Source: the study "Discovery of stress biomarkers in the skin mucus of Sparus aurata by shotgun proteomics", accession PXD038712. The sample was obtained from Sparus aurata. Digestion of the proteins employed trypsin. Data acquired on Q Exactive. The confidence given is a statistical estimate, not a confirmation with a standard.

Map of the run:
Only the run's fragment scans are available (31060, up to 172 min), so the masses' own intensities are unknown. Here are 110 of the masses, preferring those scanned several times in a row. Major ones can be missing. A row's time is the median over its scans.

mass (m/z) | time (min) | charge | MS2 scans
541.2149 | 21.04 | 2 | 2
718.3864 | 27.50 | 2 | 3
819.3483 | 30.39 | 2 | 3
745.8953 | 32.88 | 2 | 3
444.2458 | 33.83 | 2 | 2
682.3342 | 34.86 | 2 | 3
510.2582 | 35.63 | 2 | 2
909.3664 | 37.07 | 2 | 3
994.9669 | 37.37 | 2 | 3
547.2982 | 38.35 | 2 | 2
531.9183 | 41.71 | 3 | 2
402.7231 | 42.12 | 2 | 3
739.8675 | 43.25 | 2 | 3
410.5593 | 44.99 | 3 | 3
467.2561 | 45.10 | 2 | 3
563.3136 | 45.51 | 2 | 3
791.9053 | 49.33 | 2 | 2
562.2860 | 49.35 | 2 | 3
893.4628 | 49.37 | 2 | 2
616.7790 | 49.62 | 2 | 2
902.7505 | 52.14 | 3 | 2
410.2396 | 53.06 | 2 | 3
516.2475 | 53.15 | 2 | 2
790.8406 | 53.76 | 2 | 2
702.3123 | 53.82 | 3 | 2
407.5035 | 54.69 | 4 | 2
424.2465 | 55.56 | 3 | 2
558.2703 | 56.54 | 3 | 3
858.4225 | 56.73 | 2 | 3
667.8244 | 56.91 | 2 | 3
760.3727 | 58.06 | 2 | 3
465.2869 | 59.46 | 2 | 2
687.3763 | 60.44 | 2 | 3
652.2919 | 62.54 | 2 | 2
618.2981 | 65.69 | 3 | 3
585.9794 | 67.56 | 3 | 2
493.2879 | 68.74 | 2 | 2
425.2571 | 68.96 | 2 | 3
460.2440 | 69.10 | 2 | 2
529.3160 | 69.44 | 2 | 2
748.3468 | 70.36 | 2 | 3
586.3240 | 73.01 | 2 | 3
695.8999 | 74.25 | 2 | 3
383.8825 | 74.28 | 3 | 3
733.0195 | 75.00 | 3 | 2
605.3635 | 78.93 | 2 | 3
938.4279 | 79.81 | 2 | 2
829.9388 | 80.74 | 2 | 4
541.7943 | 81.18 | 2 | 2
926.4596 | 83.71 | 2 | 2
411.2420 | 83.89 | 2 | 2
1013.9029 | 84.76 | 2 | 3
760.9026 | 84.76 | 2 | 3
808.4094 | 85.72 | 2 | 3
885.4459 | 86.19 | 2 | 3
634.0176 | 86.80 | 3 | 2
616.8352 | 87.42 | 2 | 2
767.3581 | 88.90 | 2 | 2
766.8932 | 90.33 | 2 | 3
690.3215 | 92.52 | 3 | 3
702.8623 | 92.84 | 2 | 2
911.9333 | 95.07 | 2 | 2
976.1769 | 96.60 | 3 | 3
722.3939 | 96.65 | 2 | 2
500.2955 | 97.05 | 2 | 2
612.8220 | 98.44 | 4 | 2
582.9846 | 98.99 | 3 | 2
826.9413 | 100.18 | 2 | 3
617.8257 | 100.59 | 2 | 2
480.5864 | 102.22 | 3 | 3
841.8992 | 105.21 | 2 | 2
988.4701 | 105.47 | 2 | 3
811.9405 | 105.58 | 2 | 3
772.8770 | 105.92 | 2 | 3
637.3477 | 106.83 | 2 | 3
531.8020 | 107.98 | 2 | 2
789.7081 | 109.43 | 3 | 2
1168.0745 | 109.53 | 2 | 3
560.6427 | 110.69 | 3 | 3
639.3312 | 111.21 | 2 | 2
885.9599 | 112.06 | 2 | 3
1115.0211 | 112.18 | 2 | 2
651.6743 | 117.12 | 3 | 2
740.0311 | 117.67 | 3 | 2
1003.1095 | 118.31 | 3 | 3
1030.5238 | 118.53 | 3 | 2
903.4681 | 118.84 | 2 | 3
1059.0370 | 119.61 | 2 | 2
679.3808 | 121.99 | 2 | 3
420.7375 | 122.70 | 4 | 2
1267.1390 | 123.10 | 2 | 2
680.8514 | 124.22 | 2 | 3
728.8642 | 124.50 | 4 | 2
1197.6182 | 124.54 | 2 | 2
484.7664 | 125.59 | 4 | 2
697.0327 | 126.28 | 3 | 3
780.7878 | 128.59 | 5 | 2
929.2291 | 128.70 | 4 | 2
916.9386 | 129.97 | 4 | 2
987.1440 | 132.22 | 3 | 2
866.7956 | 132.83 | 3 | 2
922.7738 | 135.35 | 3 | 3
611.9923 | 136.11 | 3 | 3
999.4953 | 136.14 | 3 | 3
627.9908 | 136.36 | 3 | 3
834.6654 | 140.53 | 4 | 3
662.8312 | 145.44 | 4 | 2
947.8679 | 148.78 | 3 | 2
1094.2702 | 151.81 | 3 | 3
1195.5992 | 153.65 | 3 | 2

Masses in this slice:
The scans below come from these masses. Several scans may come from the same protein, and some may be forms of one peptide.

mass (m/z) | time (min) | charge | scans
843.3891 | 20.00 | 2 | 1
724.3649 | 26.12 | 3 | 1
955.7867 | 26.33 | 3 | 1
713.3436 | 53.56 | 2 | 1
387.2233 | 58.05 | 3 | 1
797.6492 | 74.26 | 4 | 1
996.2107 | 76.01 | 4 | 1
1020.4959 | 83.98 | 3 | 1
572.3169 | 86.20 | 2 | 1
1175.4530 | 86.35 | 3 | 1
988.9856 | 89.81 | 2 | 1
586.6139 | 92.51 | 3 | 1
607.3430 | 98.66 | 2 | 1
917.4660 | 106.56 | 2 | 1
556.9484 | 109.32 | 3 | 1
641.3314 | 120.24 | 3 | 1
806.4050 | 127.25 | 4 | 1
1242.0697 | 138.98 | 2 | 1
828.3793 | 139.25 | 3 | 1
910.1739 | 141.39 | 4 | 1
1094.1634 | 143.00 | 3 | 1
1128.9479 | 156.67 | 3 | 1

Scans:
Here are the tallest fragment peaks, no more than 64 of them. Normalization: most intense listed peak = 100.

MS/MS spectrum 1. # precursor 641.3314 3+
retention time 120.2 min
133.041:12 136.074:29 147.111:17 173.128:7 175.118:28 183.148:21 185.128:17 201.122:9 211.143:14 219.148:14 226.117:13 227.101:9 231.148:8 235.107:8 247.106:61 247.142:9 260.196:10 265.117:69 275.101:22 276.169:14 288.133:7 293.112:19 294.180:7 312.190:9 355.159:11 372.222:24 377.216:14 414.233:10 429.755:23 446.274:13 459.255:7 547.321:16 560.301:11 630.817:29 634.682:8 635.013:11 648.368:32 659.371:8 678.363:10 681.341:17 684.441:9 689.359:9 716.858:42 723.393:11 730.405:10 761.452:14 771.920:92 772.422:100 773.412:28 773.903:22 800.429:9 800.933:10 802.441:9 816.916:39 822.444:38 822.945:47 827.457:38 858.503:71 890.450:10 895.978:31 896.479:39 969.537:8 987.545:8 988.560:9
Possible peptides:
- AAFSLATPEQIDEAFRR, 90%
Annotation: 175.118 -> y(1) +R; 678.363 -> y(5); 630.817 -> y(10)++; 681.341 -> y(11)++ +T; 716.858 -> y(12)++ +A; 816.916 -> y(14)++ +SL; 890.450 -> y(15)++ +F

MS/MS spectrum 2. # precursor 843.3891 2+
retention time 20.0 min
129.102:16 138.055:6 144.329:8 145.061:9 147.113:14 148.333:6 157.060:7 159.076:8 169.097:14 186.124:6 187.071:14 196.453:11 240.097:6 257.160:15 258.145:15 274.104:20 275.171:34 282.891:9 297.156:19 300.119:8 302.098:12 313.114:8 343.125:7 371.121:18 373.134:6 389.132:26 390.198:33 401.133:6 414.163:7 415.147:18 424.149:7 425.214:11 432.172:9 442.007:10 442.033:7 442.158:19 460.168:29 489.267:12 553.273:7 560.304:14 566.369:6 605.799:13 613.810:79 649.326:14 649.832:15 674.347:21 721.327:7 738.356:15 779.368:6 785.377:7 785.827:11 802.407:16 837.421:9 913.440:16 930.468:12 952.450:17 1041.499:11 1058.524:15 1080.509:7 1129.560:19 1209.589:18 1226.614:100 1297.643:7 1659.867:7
Possible peptides:
- SGEDAPAQQQNAVDQK, 99%
Annotation: 147.113 -> y(1) +K; 275.171 -> y(2) +Q; 390.198 -> y(3) +D; 489.267 -> y(4) +V; 560.304 -> y(5) +A; 674.347 -> y(6) +N; 802.407 -> y(7) +Q; 930.468 -> y(8) +Q; 1058.524 -> y(9) +Q; 1129.560 -> y(10) +A; 1226.614 -> y(11) +P; 613.810 -> y(11)++; 1297.643 -> y(12) +A; 649.326 -> y(12)++; 145.061 -> b(2) +SG; 274.104 -> b(3) +E; 389.132 -> b(4) +D; 460.168 -> b(5) +A; 129.102 -> y(1)-H2O; 257.160 -> y(2)-H2O; 258.145 -> y(2)-NH3; 785.377 -> y(7)-NH3; 913.440 -> y(8)-NH3; 1041.499 -> y(9)-NH3; 1209.589 -> y(11)-NH3; 371.121 -> b(4)-H2O; 442.158 -> b(5)-H2O; 432.172 -> a(5); 159.076 -> int GE-CO; 169.097 -> int AP; 187.071 -> int GE; 297.156 -> int PAQ; 302.098 -> int GED; 373.134 -> int GEDA; 425.214 -> int PAQQ; 553.273 -> int PAQQQ; 649.832 -> y(12)++ 13C

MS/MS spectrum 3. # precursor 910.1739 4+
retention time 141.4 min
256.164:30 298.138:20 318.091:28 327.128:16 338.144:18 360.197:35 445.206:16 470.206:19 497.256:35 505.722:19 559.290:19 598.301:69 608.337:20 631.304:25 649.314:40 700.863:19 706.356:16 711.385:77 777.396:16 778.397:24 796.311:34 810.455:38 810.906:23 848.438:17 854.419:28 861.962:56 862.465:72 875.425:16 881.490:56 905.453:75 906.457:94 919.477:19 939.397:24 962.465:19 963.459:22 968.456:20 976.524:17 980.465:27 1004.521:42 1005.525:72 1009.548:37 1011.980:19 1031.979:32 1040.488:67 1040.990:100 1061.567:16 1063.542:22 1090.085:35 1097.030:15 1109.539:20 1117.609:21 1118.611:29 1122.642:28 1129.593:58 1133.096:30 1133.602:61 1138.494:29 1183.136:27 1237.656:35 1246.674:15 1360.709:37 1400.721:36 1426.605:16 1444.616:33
Possible peptides:
- EVKYEPFSFSDDIGSNNSGYYDLQAVLTHQGR isolated at M+1, 98%
Annotation: 360.197 -> y(3) +QGR; 497.256 -> y(4) +H; 598.301 -> y(5) +T; 711.385 -> y(6) +L; 810.455 -> y(7) +V; 881.490 -> y(8) +A; 1009.548 -> y(9) +Q; 1237.656 -> y(11) +DL; 1400.721 -> y(12) +Y; 700.863 -> y(12)++; 810.906 -> y(14)++ +GY; 854.419 -> y(15)++ +S; 968.456 -> y(17)++ +NN; 1011.980 -> y(18)++ +S; 1040.488 -> y(19)++ +G; 1097.030 -> y(20)++ +I; 649.314 -> b(5); 980.465 -> b(8) +PFS; 1444.616 -> b(12); 1031.979 -> y(19)-NH3++; 631.304 -> b(5)-H2O; 875.425 -> b(7)-H2O; 962.465 -> b(8)-H2O; 1426.605 -> b(12)-H2O; 318.091 -> int SDD; 963.459 -> b(8)-H2O 13C; 1040.990 -> y(19)++ 13C

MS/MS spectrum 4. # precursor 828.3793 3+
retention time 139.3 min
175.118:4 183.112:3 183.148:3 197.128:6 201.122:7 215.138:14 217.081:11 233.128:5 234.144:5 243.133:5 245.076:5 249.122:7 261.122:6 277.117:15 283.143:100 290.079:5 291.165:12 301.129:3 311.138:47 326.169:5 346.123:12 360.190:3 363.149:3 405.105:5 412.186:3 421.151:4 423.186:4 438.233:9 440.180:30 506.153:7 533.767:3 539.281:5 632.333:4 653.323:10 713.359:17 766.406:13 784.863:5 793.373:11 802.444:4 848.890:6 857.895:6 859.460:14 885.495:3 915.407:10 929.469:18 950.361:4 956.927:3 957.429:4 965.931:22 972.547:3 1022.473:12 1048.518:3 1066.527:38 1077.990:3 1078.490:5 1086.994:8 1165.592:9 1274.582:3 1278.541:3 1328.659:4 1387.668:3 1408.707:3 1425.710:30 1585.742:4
Possible peptides:
- YFEITDEC(cam)PYVHYLNTFGSK, 99%
Annotation: 234.144 -> y(2) +SK; 291.165 -> y(3) +G; 438.233 -> y(4) +F; 539.281 -> y(5) +T; 653.323 -> y(6) +N; 766.406 -> y(7) +L; 929.469 -> y(8) +Y; 1066.527 -> y(9) +H; 533.767 -> y(9)++; 1165.592 -> y(10) +V; 1328.659 -> y(11) +Y; 1425.710 -> y(12) +P; 713.359 -> y(12)++; 1585.742 -> y(13) +C(cam); 793.373 -> y(13)++; 857.895 -> y(14)++ +E; 915.407 -> y(15)++ +D; 965.931 -> y(16)++ +T; 1022.473 -> y(17)++ +I; 1086.994 -> y(18)++ +E; 311.138 -> b(2) +YF; 440.180 -> b(3) +E; 1048.518 -> y(9)-H2O; 784.863 -> y(13)-NH3++; 848.890 -> y(14)-H2O++; 956.927 -> y(16)-H2O++; 1077.990 -> y(18)-H2O++; 1078.490 -> y(18)-NH3++; 283.143 -> a(2); 412.186 -> a(3); 197.128 -> int IT-H2O; 215.138 -> int IT; 217.081 -> int TD; 233.128 -> int PY-CO; 243.133 -> int EI; 245.076 -> int DE; 249.122 -> int TF; 261.122 -> int PY; 277.117 -> int FE; 290.079 -> int EC(cam); 301.129 -> int HY; 346.123 -> int TDE; 360.190 -> int PYV; 405.105 -> int DEC(cam); 421.151 -> int C(cam)PY; 506.153 -> int TDEC(cam); 957.429 -> y(16)-H2O++ 13C
Probably mixed in: ETVVEVPNITWEDIGGLDDVKR (3+), giving 175.118 -> y(1); 632.333 -> y(5); 802.444 -> y(7); 859.460 -> y(8); 972.547 -> y(9)

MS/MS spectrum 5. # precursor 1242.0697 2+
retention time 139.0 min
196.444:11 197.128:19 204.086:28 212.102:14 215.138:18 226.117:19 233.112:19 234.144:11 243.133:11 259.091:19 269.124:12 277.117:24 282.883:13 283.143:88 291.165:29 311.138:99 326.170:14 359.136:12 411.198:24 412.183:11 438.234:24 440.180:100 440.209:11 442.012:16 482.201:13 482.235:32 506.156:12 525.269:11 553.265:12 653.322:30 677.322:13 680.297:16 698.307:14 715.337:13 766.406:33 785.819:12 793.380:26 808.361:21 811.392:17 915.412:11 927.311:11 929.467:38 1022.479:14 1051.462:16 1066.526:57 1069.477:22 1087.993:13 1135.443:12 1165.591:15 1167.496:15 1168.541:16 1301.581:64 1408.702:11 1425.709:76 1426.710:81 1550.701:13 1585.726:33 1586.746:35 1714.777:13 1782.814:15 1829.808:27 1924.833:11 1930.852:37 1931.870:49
The same neutral mass as scan 4, at another charge and at about the same time. Recurring here: scan 4's y(8), y(9), y(10), y(12), y(13), y(13)++, y(15)++ and y(17)++.
Possible peptides:
- YFEITDEC(cam)PYVHYLNTFGSK, 99%
Annotation: 234.144 -> y(2) +SK; 291.165 -> y(3) +G; 438.234 -> y(4) +F; 653.322 -> y(6) +NT; 766.406 -> y(7) +L; 929.467 -> y(8) +Y; 1066.526 -> y(9) +H; 1165.591 -> y(10) +V; 1425.709 -> y(12) +PY; 1585.726 -> y(13) +C(cam); 793.380 -> y(13)++; 1714.777 -> y(14) +E; 1829.808 -> y(15) +D; 915.412 -> y(15)++; 1930.852 -> y(16) +T; 1022.479 -> y(17)++ +I; 311.138 -> b(2) +YF; 440.180 -> b(3) +E; 553.265 -> b(4) +I; 283.143 -> a(2); 412.183 -> a(3); 525.269 -> a(4); 197.128 -> int IT-H2O; 215.138 -> int IT; 243.133 -> int EI; 277.117 -> int FE; 506.156 -> int TDEC(cam); 1426.710 -> y(12) 13C; 1931.870 -> y(16) 13C

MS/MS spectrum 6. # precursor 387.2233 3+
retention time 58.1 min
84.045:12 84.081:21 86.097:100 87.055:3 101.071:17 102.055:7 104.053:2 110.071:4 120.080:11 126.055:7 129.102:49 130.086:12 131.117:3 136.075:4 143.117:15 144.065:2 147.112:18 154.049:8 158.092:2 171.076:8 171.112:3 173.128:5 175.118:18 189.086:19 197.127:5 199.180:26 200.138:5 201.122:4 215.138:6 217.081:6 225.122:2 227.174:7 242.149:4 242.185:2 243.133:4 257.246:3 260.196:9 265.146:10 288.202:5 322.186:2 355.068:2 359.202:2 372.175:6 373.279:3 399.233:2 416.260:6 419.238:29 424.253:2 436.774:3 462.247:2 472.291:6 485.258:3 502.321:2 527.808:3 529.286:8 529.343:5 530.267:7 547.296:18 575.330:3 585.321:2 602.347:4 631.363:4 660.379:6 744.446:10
Possible peptides:
- SEAKLEEILK, 99%
Annotation: 147.112 -> y(1) +K; 260.196 -> y(2) +L; 373.279 -> y(3) +I; 502.321 -> y(4) +E; 631.363 -> y(5) +E; 744.446 -> y(6) +L; 436.774 -> y(7)++ +K; 472.291 -> y(8)++ +A; 217.081 -> b(2) +SE; 129.102 -> y(1)-H2O; 130.086 -> y(1)-NH3; 242.185 -> y(2)-H2O; 527.808 -> y(9)-H2O++; 189.086 -> a(2); 372.175 -> int LEE; 485.258 -> int LEEI; 84.045 -> imm(E-H2O); 84.081 -> imm(K-NH3); 86.097 -> imm(L/I); 102.055 -> imm(E)

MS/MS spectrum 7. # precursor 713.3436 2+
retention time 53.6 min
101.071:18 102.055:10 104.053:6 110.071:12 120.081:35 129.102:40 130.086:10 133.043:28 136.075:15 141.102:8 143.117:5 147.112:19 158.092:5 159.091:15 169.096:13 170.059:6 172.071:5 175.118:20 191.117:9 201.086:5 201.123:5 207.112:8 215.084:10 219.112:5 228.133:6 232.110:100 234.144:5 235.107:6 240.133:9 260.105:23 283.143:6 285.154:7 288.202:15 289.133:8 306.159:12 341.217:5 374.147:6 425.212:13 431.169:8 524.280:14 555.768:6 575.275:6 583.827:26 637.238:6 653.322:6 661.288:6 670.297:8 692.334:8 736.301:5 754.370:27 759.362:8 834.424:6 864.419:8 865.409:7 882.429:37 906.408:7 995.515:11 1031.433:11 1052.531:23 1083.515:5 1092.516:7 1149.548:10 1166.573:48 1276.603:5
Possible peptides:
- C(cam)VNGLQTEVSYR, 99%
Annotation: 175.118 -> y(1) +R; 425.212 -> y(3) +SY; 524.280 -> y(4) +V; 653.322 -> y(5) +E; 754.370 -> y(6) +T; 882.429 -> y(7) +Q; 995.515 -> y(8) +L; 1052.531 -> y(9) +G; 1166.573 -> y(10) +N; 260.105 -> b(2) +C(cam)V; 374.147 -> b(3) +N; 431.169 -> b(4) +G; 158.092 -> y(1)-NH3; 864.419 -> y(7)-H2O; 865.409 -> y(7)-NH3; 1149.548 -> y(10)-NH3; 575.275 -> y(10)-NH3++; 133.043 -> a(1); 232.110 -> a(2); 172.071 -> int NG; 285.154 -> int NGL; 101.071 -> imm(Q); 102.055 -> imm(E); 136.075 -> imm(Y)

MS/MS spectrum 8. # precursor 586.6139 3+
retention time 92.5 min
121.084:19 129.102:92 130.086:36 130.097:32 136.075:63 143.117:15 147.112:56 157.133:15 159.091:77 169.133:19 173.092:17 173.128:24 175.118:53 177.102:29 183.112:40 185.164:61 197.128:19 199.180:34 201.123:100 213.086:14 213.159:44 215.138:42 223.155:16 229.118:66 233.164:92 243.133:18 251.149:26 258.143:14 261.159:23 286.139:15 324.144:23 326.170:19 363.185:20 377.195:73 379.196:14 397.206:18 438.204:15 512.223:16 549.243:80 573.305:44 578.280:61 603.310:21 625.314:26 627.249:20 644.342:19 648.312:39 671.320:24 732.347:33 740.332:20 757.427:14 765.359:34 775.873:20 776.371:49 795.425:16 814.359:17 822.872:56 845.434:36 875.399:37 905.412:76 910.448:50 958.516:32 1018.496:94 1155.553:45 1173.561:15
Possible peptides:
- IDSTWHLEQVGDAMR, 99%
Annotation: 175.118 -> y(1) +R; 377.195 -> y(3) +AM; 549.243 -> y(5) +GD; 648.312 -> y(6) +V; 776.371 -> y(7) +Q; 905.412 -> y(8) +E; 1018.496 -> y(9) +L; 1155.553 -> y(10) +H; 578.280 -> y(10)++; 671.320 -> y(11)++ +W; 765.359 -> y(13)++ +ST; 822.872 -> y(14)++ +D; 229.118 -> b(2) +ID; 740.332 -> b(6); 814.359 -> y(14)-NH3++; 201.123 -> a(2); 215.138 -> int LE-CO; 223.155 -> int HL-CO; 243.133 -> int LE; 251.149 -> int HL; 324.144 -> int WH; 512.223 -> int STWH; 159.091 -> imm(W)

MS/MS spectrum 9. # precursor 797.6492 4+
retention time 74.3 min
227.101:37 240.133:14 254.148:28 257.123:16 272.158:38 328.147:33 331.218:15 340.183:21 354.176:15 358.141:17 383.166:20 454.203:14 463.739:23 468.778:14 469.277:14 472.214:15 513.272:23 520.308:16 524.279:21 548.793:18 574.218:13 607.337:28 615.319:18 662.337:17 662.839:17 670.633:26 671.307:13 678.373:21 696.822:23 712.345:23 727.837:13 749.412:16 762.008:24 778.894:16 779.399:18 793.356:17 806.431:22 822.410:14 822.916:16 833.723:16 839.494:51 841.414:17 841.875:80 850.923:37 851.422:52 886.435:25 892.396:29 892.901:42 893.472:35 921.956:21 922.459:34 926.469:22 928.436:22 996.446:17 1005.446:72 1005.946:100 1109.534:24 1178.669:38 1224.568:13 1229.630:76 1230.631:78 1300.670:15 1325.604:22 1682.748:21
Possible peptides:
- VLQQKLEPLEPETPMETDSESGAASASSKK, 99%
Annotation: 520.308 -> y(5); 607.337 -> y(6) +S; 678.373 -> y(7) +A; 749.412 -> y(8) +A; 806.431 -> y(9) +G; 893.472 -> y(10) +S; 1109.534 -> y(12) +SE; 1224.568 -> y(13) +D; 1325.604 -> y(14) +T; 727.837 -> y(15)++ +E; 793.356 -> y(16)++ +M; 1682.748 -> y(17) +P; 841.875 -> y(17)++; 892.396 -> y(18)++ +T; 1005.446 -> y(20)++ +PE; 670.633 -> y(20)+++; 469.277 -> b(4); 839.494 -> b(7) +KLE; 468.778 -> b(8)++ +P; 1178.669 -> b(10) +LE; 996.446 -> y(20)-H2O++; 328.147 -> int PET; 340.183 -> int LEP; 358.141 -> int PME; 574.218 -> int PMETD; 892.901 -> y(18)++ 13C; 1005.946 -> y(20)++ 13C

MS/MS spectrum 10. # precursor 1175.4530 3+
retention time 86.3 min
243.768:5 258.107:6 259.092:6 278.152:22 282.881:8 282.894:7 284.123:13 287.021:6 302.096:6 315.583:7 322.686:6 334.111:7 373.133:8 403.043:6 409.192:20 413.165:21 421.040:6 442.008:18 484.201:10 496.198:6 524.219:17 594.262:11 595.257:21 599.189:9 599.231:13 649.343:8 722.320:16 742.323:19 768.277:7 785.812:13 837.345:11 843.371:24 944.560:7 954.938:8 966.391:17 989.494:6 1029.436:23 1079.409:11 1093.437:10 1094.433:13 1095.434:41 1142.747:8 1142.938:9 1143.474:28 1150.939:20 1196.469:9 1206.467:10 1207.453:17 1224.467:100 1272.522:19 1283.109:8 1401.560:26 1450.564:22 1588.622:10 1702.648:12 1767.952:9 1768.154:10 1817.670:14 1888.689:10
Possible peptides:
- VENNHQDEEEPEGEADDGEEENGETFADMMK, 99%
Annotation: 278.152 -> y(2) +MK; 409.192 -> y(3) +M; 524.219 -> y(4) +D; 595.257 -> y(5) +A; 742.323 -> y(6) +F; 843.371 -> y(7) +T; 1029.436 -> y(9) +GE; 1143.474 -> y(10) +N; 1272.522 -> y(11) +E; 1401.560 -> y(12) +E; 1702.648 -> y(15) +DGE; 1817.670 -> y(16) +D; 1150.939 -> y(21)++; 594.262 -> b(5); 722.320 -> b(6) +Q; 837.345 -> b(7) +D; 966.391 -> b(8) +E; 1095.434 -> b(9) +E; 1224.467 -> b(10) +E; 1450.564 -> b(12) +PE; 1206.467 -> b(10)-H2O; 1207.453 -> b(10)-NH3; 1196.469 -> a(10); 258.107 -> int GEA; 259.092 -> int EE; 284.123 -> int PEG; 302.096 -> int ADD; 373.133 -> int QDE; 413.165 -> int EPEG; 484.201 -> int PEGEA; 599.231 -> int PEGEAD

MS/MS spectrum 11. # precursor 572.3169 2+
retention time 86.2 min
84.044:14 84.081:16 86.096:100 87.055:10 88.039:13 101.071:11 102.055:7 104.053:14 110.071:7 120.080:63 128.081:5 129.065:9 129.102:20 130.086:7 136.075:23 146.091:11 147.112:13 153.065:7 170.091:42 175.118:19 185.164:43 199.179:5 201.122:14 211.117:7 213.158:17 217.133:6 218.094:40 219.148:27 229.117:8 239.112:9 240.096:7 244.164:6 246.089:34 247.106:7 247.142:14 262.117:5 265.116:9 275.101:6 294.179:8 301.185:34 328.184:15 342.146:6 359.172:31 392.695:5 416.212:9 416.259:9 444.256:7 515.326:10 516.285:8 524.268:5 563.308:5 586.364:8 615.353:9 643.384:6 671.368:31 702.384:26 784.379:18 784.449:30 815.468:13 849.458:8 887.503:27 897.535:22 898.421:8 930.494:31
Possible peptides:
- NMLLVGVDGPK isolated at M+1, 90%
- QQPFQNLLR, 5%
Annotation under the best match: 147.112 -> y(1) +K; 244.164 -> y(2) +P; 301.185 -> y(3) +G; 416.212 -> y(4) +D; 671.368 -> y(7) +VGV; 784.449 -> y(8) +L; 897.535 -> y(9) +L; 246.089 -> b(2) +NM; 359.172 -> b(3) +L; 129.102 -> y(1)-H2O; 130.086 -> y(1)-NH3; 342.146 -> b(3)-NH3; 87.055 -> a(1); 218.094 -> a(2); 84.081 -> imm(K-NH3); 86.096 -> imm(L/I); 88.039 -> imm(D); 104.053 -> imm(M)

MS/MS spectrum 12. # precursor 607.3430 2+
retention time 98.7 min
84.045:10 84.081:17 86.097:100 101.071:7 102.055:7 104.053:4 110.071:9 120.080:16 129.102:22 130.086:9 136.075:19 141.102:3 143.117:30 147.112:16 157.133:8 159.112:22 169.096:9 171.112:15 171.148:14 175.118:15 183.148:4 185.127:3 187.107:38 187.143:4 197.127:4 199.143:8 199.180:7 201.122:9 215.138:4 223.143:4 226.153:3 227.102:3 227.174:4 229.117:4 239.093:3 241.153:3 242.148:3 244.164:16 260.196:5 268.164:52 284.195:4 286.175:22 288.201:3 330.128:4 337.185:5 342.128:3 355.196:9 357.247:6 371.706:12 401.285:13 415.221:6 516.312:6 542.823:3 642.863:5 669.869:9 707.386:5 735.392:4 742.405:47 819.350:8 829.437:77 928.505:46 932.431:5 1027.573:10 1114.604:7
Possible peptides:
- VSVVSPEDILR, 99%
Annotation: 175.118 -> y(1) +R; 288.201 -> y(2) +L; 401.285 -> y(3) +I; 516.312 -> y(4) +D; 742.405 -> y(6) +PE; 371.706 -> y(6)++; 829.437 -> y(7) +S; 415.221 -> y(7)++; 928.505 -> y(8) +V; 1027.573 -> y(9) +V; 1114.604 -> y(10) +S; 187.107 -> b(2) +VS; 286.175 -> b(3) +V; 169.096 -> b(2)-H2O; 268.164 -> b(3)-H2O; 159.112 -> a(2); 171.148 -> int VV-CO; 199.143 -> int VV; 199.180 -> int IL-CO; 201.122 -> int DI-CO; 227.102 -> int PE; 227.174 -> int IL; 229.117 -> int DI; 342.128 -> int PED; 84.045 -> imm(E-H2O); 86.097 -> imm(L/I); 102.055 -> imm(E)

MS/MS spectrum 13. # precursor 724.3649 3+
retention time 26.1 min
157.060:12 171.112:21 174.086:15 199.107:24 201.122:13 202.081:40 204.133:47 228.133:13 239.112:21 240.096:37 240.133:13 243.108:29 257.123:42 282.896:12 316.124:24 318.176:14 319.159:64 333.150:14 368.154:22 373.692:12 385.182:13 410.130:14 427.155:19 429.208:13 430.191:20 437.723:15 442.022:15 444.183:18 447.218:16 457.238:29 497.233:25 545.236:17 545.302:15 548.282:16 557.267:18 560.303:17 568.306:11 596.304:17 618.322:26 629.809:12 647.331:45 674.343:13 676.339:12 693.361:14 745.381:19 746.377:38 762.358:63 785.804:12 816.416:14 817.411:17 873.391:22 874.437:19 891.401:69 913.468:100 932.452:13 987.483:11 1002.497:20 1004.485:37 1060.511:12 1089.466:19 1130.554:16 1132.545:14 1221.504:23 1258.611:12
Possible peptides:
- TPPPPQQQQQQPAAEGAVNGK, 98%
Annotation: 204.133 -> y(2) +GK; 318.176 -> y(3) +N; 545.302 -> y(6) +GAV; 674.343 -> y(7) +E; 745.381 -> y(8) +A; 816.416 -> y(9) +A; 913.468 -> y(10) +P; 457.238 -> y(10)++; 199.107 -> b(2) +TP; 618.322 -> b(6); 746.377 -> b(7) +Q; 874.437 -> b(8) +Q; 1002.497 -> b(9) +Q; 1130.554 -> b(10) +Q; 1258.611 -> b(11) +Q; 171.112 -> a(2); 228.133 -> int GAV; 240.133 -> int PAA; 385.182 -> int QQQ; 497.233 -> int PAAEGA; 548.282 -> int PPPQQ; 676.339 -> int PPPQQQ

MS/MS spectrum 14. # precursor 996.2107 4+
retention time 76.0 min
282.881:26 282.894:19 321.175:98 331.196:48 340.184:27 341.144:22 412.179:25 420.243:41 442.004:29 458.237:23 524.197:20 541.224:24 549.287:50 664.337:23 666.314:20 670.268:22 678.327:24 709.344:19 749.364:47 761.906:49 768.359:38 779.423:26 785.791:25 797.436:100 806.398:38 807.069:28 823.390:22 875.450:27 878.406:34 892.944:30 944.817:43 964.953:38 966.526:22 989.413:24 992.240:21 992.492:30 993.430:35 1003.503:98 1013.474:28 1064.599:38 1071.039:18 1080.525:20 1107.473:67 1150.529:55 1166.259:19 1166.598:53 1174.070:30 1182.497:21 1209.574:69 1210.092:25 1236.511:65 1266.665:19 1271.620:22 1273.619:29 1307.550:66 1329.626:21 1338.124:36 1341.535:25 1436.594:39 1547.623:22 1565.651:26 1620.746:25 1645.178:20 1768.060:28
Possible peptides:
- KEPIESIPAVSNKEPEQEPENAEEAENDEAEEVSSK, 90%
Annotation: 321.175 -> y(3) +SSK; 420.243 -> y(4) +V; 549.287 -> y(5) +E; 678.327 -> y(6) +E; 749.364 -> y(7) +A; 878.406 -> y(8) +E; 993.430 -> y(9) +D; 1107.473 -> y(10) +N; 1236.511 -> y(11) +E; 1307.550 -> y(12) +A; 1436.594 -> y(13) +E; 1565.651 -> y(14) +E; 797.436 -> b(7); 1064.599 -> b(10) +PAV; 761.906 -> b(14)++; 1003.503 -> b(18)++; 806.398 -> b(22)+++; 1273.619 -> b(23)++ +E; 1338.124 -> b(24)++ +E; 1547.623 -> y(14)-H2O; 779.423 -> b(7)-H2O; 1329.626 -> b(24)-NH3++; 340.184 -> int EPI; 341.144 -> int PEN; 412.179 -> int PENA; 541.224 -> int PENAE; 670.268 -> int PENAEE

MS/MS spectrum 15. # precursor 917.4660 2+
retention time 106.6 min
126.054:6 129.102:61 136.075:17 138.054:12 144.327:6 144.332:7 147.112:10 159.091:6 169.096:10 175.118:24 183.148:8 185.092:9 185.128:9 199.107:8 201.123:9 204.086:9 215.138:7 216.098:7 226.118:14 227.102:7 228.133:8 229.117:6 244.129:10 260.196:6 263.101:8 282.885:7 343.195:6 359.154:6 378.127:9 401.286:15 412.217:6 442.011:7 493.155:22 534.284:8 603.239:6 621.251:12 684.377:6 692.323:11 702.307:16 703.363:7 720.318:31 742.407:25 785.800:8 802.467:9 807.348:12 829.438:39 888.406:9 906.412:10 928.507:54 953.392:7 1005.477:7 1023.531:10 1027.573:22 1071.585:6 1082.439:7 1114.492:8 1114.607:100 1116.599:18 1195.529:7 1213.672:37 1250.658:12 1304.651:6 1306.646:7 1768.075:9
Relative to scan 12, this peptide measures about 620.25 Da heavier. Shared peaks include that scan's y(1), y(3), y(6), y(7), y(8), y(9) and y(10). Moved by the same mass: scan 12's b(2) to 807.348 (b(7) here), b(3) to 906.412 (b(8) here).
Possible peptides:
- FDDDKVSVVSPEDILR, 99%
Annotation: 175.118 -> y(1) +R; 401.286 -> y(3) +IL; 742.407 -> y(6) +PED; 829.438 -> y(7) +S; 928.507 -> y(8) +V; 1027.573 -> y(9) +V; 1114.607 -> y(10) +S; 1213.672 -> y(11) +V; 263.101 -> b(2) +FD; 378.127 -> b(3) +D; 493.155 -> b(4) +D; 621.251 -> b(5) +K; 720.318 -> b(6) +V; 807.348 -> b(7) +S; 906.412 -> b(8) +V; 1005.477 -> b(9) +V; 603.239 -> b(5)-H2O; 702.307 -> b(6)-H2O; 888.406 -> b(8)-H2O; 692.323 -> a(6); 185.092 -> int SP; 199.107 -> int PE-CO; 201.123 -> int DI-CO; 227.102 -> int PE; 229.117 -> int DI; 244.129 -> int DK; 343.195 -> int DKV; 359.154 -> int DDK

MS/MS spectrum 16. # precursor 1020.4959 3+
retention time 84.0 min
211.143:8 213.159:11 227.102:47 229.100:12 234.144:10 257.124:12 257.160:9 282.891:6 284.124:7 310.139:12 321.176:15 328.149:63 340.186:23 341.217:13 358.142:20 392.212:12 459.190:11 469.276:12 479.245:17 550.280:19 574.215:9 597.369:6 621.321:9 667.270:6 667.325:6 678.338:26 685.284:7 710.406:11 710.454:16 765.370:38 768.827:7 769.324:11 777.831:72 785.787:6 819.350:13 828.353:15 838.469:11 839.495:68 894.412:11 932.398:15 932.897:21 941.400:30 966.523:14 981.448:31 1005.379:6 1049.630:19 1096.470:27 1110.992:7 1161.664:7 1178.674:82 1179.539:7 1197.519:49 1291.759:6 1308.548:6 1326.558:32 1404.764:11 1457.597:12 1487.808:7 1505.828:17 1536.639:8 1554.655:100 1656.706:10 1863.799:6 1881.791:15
Against scan 9, the neutral mass is about 128.10 Da lighter. Shared peaks include that scan's b(4), b(7) and b(10). Moved by the same mass: scan 9's y(5) to 392.212 (y(4) here), y(6) to 479.245 (y(5) here), y(7) to 550.280 (y(6) here), y(8) to 621.321 (y(7) here), y(9) to 678.338 (y(8) here).
Possible peptides:
- VLQQKLEPLEPETPMETDSESGAASASSK, 99%
Annotation: 234.144 -> y(2) +SK; 321.176 -> y(3) +S; 392.212 -> y(4) +A; 479.245 -> y(5) +S; 550.280 -> y(6) +A; 621.321 -> y(7) +A; 678.338 -> y(8) +G; 765.370 -> y(9) +S; 894.412 -> y(10) +E; 981.448 -> y(11) +S; 1096.470 -> y(12) +D; 1197.519 -> y(13) +T; 1326.558 -> y(14) +E; 1457.597 -> y(15) +M; 1554.655 -> y(16) +P; 777.831 -> y(16)++; 828.353 -> y(17)++ +T; 1881.791 -> y(19) +PE; 941.400 -> y(19)++; 1110.992 -> y(22)++ +PLE; 213.159 -> b(2) +VL; 341.217 -> b(3) +Q; 469.276 -> b(4) +Q; 597.369 -> b(5) +K; 710.454 -> b(6) +L; 839.495 -> b(7) +E; 1049.630 -> b(9) +PL; 1178.674 -> b(10) +E; 1404.764 -> b(12) +PE; 1505.828 -> b(13) +T; 1308.548 -> y(14)-H2O; 1536.639 -> y(16)-H2O; 768.827 -> y(16)-H2O++; 769.324 -> y(16)-NH3++; 819.350 -> y(17)-H2O++; 1863.799 -> y(19)-H2O; 932.398 -> y(19)-H2O++; 1487.808 -> b(13)-H2O; 211.143 -> int PL; 227.102 -> int EP; 229.100 -> int PM; 257.124 -> int QQ; 257.160 -> int QK; 310.139 -> int PET-H2O; 328.149 -> int PET; 340.186 -> int LEP; 358.142 -> int PME; 459.190 -> int ETPM; 574.215 -> int PMETD; 667.325 -> int PLEPET; 685.284 -> int PETPME; 932.897 -> y(19)-H2O++ 13C

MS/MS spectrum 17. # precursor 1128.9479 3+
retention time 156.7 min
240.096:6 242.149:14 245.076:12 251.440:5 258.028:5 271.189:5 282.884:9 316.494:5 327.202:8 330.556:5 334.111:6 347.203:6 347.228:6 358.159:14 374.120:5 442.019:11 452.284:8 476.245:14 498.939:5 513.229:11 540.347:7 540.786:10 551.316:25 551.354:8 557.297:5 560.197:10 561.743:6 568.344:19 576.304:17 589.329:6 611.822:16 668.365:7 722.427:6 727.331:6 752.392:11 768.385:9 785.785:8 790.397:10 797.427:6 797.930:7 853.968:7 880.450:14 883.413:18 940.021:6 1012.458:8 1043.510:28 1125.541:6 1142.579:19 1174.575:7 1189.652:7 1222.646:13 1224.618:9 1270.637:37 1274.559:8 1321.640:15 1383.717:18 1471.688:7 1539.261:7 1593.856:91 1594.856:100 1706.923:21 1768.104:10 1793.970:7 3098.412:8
Possible peptides:
- QLVNLPAGSAEAALDEVLPLIQVYQYLETAR, 90%
Annotation: 347.203 -> y(3) +TAR; 476.245 -> y(4) +E; 589.329 -> y(5) +L; 752.392 -> y(6) +Y; 880.450 -> y(7) +Q; 1043.510 -> y(8) +Y; 1142.579 -> y(9) +V; 1270.637 -> y(10) +Q; 1383.717 -> y(11) +I; 1593.856 -> y(13) +PL; 797.427 -> y(13)++; 1706.923 -> y(14) +L; 853.968 -> y(14)++; 242.149 -> b(2) +QL; 568.344 -> b(5) +VNL; 1222.646 -> b(13); 1125.541 -> y(9)-NH3; 551.316 -> b(5)-NH3; 540.347 -> a(5); 245.076 -> int DE; 327.202 -> int LVN; 358.159 -> int LDE; 452.284 -> int PLIQ; 513.229 -> int PAGSAE; 551.354 -> int PLIQV; 797.930 -> y(13)++ 13C; 1594.856 -> y(13) 13C

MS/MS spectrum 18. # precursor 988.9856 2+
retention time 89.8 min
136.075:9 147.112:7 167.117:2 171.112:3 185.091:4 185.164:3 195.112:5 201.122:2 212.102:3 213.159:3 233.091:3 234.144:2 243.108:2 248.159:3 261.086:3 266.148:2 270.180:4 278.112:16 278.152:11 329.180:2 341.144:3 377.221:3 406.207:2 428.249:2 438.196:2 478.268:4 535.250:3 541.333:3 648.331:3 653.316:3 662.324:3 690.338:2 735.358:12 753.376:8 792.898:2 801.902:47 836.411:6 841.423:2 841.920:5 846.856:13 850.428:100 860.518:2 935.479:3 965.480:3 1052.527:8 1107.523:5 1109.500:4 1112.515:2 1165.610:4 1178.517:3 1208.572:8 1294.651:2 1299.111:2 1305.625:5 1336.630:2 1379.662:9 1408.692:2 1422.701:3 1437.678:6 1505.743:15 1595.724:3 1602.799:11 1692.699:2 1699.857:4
Possible peptides:
- YNPPPNELSTESGLTVMK, 99%
Annotation: 147.112 -> y(1) +K; 278.152 -> y(2) +M; 377.221 -> y(3) +V; 478.268 -> y(4) +T; 1052.527 -> y(10); 1165.610 -> y(11) +L; 1294.651 -> y(12) +E; 1408.692 -> y(13) +N; 1505.743 -> y(14) +P; 753.376 -> y(14)++; 1602.799 -> y(15) +P; 801.902 -> y(15)++; 1699.857 -> y(16) +P; 850.428 -> y(16)++; 278.112 -> b(2) +YN; 792.898 -> y(15)-H2O++; 841.423 -> y(16)-H2O++; 841.920 -> y(16)-NH3++; 261.086 -> b(2)-NH3; 167.117 -> int PP-CO; 171.112 -> int GL; 195.112 -> int PP; 201.122 -> int LS; 212.102 -> int NP; 341.144 -> int PNE; 406.207 -> int NPPP; 438.196 -> int PPNE; 535.250 -> int PPPNE; 648.331 -> int PPPNEL; 136.075 -> imm(Y)
Probably mixed in: VLSQLTQTGDVTPEQFSK (2+), giving 213.159 -> b(2); 234.144 -> y(2); 428.249 -> b(4); 541.333 -> b(5); 836.411 -> y(7); 935.479 -> y(8); 1107.523 -> y(10); 1208.572 -> y(11); 1336.630 -> y(12); 1437.678 -> y(13)

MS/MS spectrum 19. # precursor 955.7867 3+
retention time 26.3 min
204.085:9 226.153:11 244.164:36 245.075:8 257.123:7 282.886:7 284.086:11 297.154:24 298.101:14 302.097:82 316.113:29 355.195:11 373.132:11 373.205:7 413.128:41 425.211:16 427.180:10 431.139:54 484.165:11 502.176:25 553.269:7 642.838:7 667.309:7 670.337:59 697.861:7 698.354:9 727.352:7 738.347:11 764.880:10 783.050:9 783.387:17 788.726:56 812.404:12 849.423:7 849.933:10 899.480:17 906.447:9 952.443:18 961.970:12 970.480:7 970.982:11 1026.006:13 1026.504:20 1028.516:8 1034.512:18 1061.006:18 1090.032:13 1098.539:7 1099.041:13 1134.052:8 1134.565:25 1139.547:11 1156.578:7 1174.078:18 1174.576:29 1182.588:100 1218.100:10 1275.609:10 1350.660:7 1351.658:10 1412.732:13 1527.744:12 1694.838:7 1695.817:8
Possible peptides:
- (ac)-SGEDAPAQQQNAVDQKQETKPAEEPK, 99%
Annotation: 244.164 -> y(2) +PK; 373.205 -> y(3) +E; 670.337 -> y(6) +PAE; 899.480 -> y(8) +TK; 1028.516 -> y(9) +E; 1156.578 -> y(10) +Q; 642.838 -> y(11)++ +K; 1412.732 -> y(12) +Q; 1527.744 -> y(13) +D; 849.423 -> y(15)++ +AV; 906.447 -> y(16)++ +N; 970.480 -> y(17)++ +Q; 1034.512 -> y(18)++ +Q; 1098.539 -> y(19)++ +Q; 1134.052 -> y(20)++ +A; 1182.588 -> y(21)++ +P; 1218.100 -> y(22)++ +A; 1275.609 -> y(23)++ +D; 316.113 -> b(3) +(ac)-SGE; 431.139 -> b(4) +D; 502.176 -> b(5) +A; 226.153 -> y(2)-H2O; 355.195 -> y(3)-H2O; 1139.547 -> y(10)-NH3; 697.861 -> y(12)-H2O++; 698.354 -> y(12)-NH3++; 961.970 -> y(17)-NH3++; 1026.006 -> y(18)-NH3++; 1090.032 -> y(19)-NH3++; 1174.078 -> y(21)-NH3++; 298.101 -> b(3)-H2O; 413.128 -> b(4)-H2O; 484.165 -> b(5)-H2O; 245.075 -> int ED; 257.123 -> int QQ; 284.086 -> int GED-H2O; 297.154 -> int PAQ; 302.097 -> int GED; 373.132 -> int GEDA; 425.211 -> int PAQQ; 427.180 -> int PAEE; 553.269 -> int PAQQQ; 667.309 -> int PAQQQN; 970.982 -> y(17)++ 13C; 1026.504 -> y(18)-NH3++ 13C; 1099.041 -> y(19)++ 13C; 1174.576 -> y(21)-NH3++ 13C

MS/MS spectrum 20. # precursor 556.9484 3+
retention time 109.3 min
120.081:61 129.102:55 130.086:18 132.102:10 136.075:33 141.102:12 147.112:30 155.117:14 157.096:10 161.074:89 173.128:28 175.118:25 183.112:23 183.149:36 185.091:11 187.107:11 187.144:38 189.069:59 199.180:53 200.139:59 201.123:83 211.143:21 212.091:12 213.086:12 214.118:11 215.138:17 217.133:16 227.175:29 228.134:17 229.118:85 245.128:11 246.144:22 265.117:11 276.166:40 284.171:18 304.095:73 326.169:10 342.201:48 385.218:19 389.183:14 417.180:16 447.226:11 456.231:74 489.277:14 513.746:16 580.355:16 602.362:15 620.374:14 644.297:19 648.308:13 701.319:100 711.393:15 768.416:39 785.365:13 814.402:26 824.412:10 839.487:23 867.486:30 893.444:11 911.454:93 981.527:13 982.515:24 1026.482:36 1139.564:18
Possible peptides:
- GMDIILDPLGGSDTHK, 99%
Annotation: 147.112 -> y(1) +K; 284.171 -> y(2) +H; 385.218 -> y(3) +T; 644.297 -> y(6) +GSD; 701.319 -> y(7) +G; 814.402 -> y(8) +L; 911.454 -> y(9) +P; 456.231 -> y(9)++; 1026.482 -> y(10) +D; 513.746 -> y(10)++; 1139.564 -> y(11) +L; 189.069 -> b(2) +GM; 304.095 -> b(3) +D; 417.180 -> b(4) +I; 129.102 -> y(1)-H2O; 130.086 -> y(1)-NH3; 893.444 -> y(9)-H2O; 447.226 -> y(9)-H2O++; 161.074 -> a(2); 389.183 -> a(4); 228.134 -> int LGG; 326.169 -> int LDP; 342.201 -> int DII

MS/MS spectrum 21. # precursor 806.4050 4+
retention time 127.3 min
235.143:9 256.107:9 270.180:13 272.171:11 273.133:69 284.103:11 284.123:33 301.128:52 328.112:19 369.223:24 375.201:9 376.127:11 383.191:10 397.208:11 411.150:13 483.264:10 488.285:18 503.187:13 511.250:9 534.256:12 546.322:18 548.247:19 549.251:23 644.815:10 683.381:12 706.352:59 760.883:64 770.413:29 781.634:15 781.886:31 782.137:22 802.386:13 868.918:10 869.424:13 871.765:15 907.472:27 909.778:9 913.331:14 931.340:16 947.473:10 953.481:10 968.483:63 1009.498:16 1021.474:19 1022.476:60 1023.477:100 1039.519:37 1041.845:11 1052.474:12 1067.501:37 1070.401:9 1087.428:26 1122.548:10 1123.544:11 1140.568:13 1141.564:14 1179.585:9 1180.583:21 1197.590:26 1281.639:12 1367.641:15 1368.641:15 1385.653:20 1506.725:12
Possible peptides:
- VPADINPDRVYFVTDPAATLC(cam)HSSLNPPR, 99%
Annotation: 272.171 -> y(2) +PR; 369.223 -> y(3) +P; 483.264 -> y(4) +N; 683.381 -> y(6) +SL; 770.413 -> y(7) +S; 907.472 -> y(8) +H; 1067.501 -> y(9) +C(cam); 534.256 -> y(9)++; 1180.583 -> y(10) +L; 1281.639 -> y(11) +T; 760.883 -> y(14)++ +PAA; 868.918 -> y(16)++ +TD; 871.765 -> y(23)+++; 909.778 -> y(24)+++ +N; 947.473 -> y(25)+++ +I; 1009.498 -> y(27)+++ +AD; 1041.845 -> y(28)+++ +P; 781.634 -> y(28)++++; 383.191 -> b(4); 284.123 -> int PAD; 397.208 -> int PADI; 511.250 -> int YFVT; 781.886 -> y(28)++++ 13C; 782.137 -> y(28)++++ 13C2; 869.424 -> y(16)++ 13C

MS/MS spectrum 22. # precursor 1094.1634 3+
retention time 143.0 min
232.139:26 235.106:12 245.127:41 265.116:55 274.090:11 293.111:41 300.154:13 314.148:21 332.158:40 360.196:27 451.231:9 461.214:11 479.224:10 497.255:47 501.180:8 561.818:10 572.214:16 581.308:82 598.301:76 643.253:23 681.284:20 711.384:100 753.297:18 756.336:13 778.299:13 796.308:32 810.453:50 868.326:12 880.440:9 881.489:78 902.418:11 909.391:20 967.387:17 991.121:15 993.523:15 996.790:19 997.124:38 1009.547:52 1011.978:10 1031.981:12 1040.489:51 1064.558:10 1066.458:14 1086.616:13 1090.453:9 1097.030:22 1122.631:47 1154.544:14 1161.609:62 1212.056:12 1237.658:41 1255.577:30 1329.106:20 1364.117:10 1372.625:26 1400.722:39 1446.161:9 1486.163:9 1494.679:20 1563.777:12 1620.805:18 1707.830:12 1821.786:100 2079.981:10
Possible peptides:
- YEPFSFSDDIGSNNSGYYDLQAVLTHQGR, 99%
Annotation: 232.139 -> y(2) +GR; 360.196 -> y(3) +Q; 497.255 -> y(4) +H; 598.301 -> y(5) +T; 711.384 -> y(6) +L; 810.453 -> y(7) +V; 881.489 -> y(8) +A; 1009.547 -> y(9) +Q; 1122.631 -> y(10) +L; 561.818 -> y(10)++; 1237.658 -> y(11) +D; 1400.722 -> y(12) +Y; 1563.777 -> y(13) +Y; 1620.805 -> y(14) +G; 1707.830 -> y(15) +S; 1011.978 -> y(18)++ +SNN; 2079.981 -> y(19) +G; 1040.489 -> y(19)++; 1097.030 -> y(20)++ +I; 1154.544 -> y(21)++ +D; 1212.056 -> y(22)++ +D; 1255.577 -> y(23)++ +S; 1329.106 -> y(24)++ +F; 1372.625 -> y(25)++ +S; 1446.161 -> y(26)++ +F; 1494.679 -> y(27)++ +P; 996.790 -> y(27)+++; 293.111 -> b(2) +YE; 1031.981 -> y(19)-NH3++; 1364.117 -> y(25)-NH3++; 1486.163 -> y(27)-NH3++; 265.116 -> a(2); 235.106 -> int FS; 245.127 -> int PF; 314.148 -> int PFS-H2O; 332.158 -> int PFS; 479.224 -> int PFSF; 681.284 -> int PFSFSD; 997.124 -> y(27)+++ 13C

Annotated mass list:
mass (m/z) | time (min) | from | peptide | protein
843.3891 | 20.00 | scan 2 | SGEDAPAQQQNAVDQK | VAT1
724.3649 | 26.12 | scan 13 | TPPPPQQQQQQPAAEGAVNGK | HNRNPM
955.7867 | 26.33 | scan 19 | (ac)-SGEDAPAQQQNAVDQKQETKPAEEPK | VAT1
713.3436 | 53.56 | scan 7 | C(cam)VNGLQTEVSYR | Complement component 5 (A0A671TKG8)
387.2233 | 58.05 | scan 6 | SEAKLEEILK | CORO1C
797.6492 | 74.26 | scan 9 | VLQQKLEPLEPETPMETDSESGAASASSKK | USP14
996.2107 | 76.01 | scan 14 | KEPIESIPAVSNKEPEQEPENAEEAENDEAEEVSSK | LRRFIP1
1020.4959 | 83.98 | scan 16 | VLQQKLEPLEPETPMETDSESGAASASSK | USP14
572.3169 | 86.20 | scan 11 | NMLLVGVDGPK isolated at M+1 | -
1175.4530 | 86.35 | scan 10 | VENNHQDEEEPEGEADDGEEENGETFADMMK | PUS7
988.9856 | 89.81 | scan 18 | YNPPPNELSTESGLTVMK | Complement component 5 (A0A671TKG8)
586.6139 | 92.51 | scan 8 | IDSTWHLEQVGDAMR | VAT1
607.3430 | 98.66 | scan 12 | VSVVSPEDILR | USP14
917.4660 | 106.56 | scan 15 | FDDDKVSVVSPEDILR | USP14
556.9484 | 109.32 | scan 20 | GMDIILDPLGGSDTHK | VAT1
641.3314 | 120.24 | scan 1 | AAFSLATPEQIDEAFRR | AADAT
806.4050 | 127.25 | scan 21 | VPADINPDRVYFVTDPAATLC(cam)HSSLNPPR | tapbp.1
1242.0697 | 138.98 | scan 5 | YFEITDEC(cam)PYVHYLNTFGSK | CORO1C
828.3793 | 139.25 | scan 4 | YFEITDEC(cam)PYVHYLNTFGSK | CORO1C
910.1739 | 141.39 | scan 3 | EVKYEPFSFSDDIGSNNSGYYDLQAVLTHQGR isolated at M+1 | USP14
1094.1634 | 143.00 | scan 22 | YEPFSFSDDIGSNNSGYYDLQAVLTHQGR | USP14
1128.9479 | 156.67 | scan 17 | QLVNLPAGSAEAALDEVLPLIQVYQYLETAR | Complement component 5 (A0A671TKG8)

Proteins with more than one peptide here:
- Scans 2, 8, 19 and 20: 4 peptides of Vesicle amine transport 1 (VAT1, A0A671W5S6). These scans cover residues 2-27, 266-281 and 368-382 of its 467 residues.
- Scans 3, 9, 12, 15, 16 and 22: 6 peptides of Ubiquitin carboxyl-terminal hydrolase (USP14, A0A671Y160). These scans cover residues 210-239, 397-428 and 449-464 of its 491 residues.
- Scans 4, 5 and 6: 2 peptides of Coronin (CORO1C, A0A671X2Y6). These scans cover residues 993-1012 and 1137-1146 of its 1174 residues.
- Scans 7, 17 and 18: 3 peptides of Complement component 5 (c5, A0A671TKG8). These scans cover residues 570-581, 1004-1034 and 1417-1434 of its 1691 residues.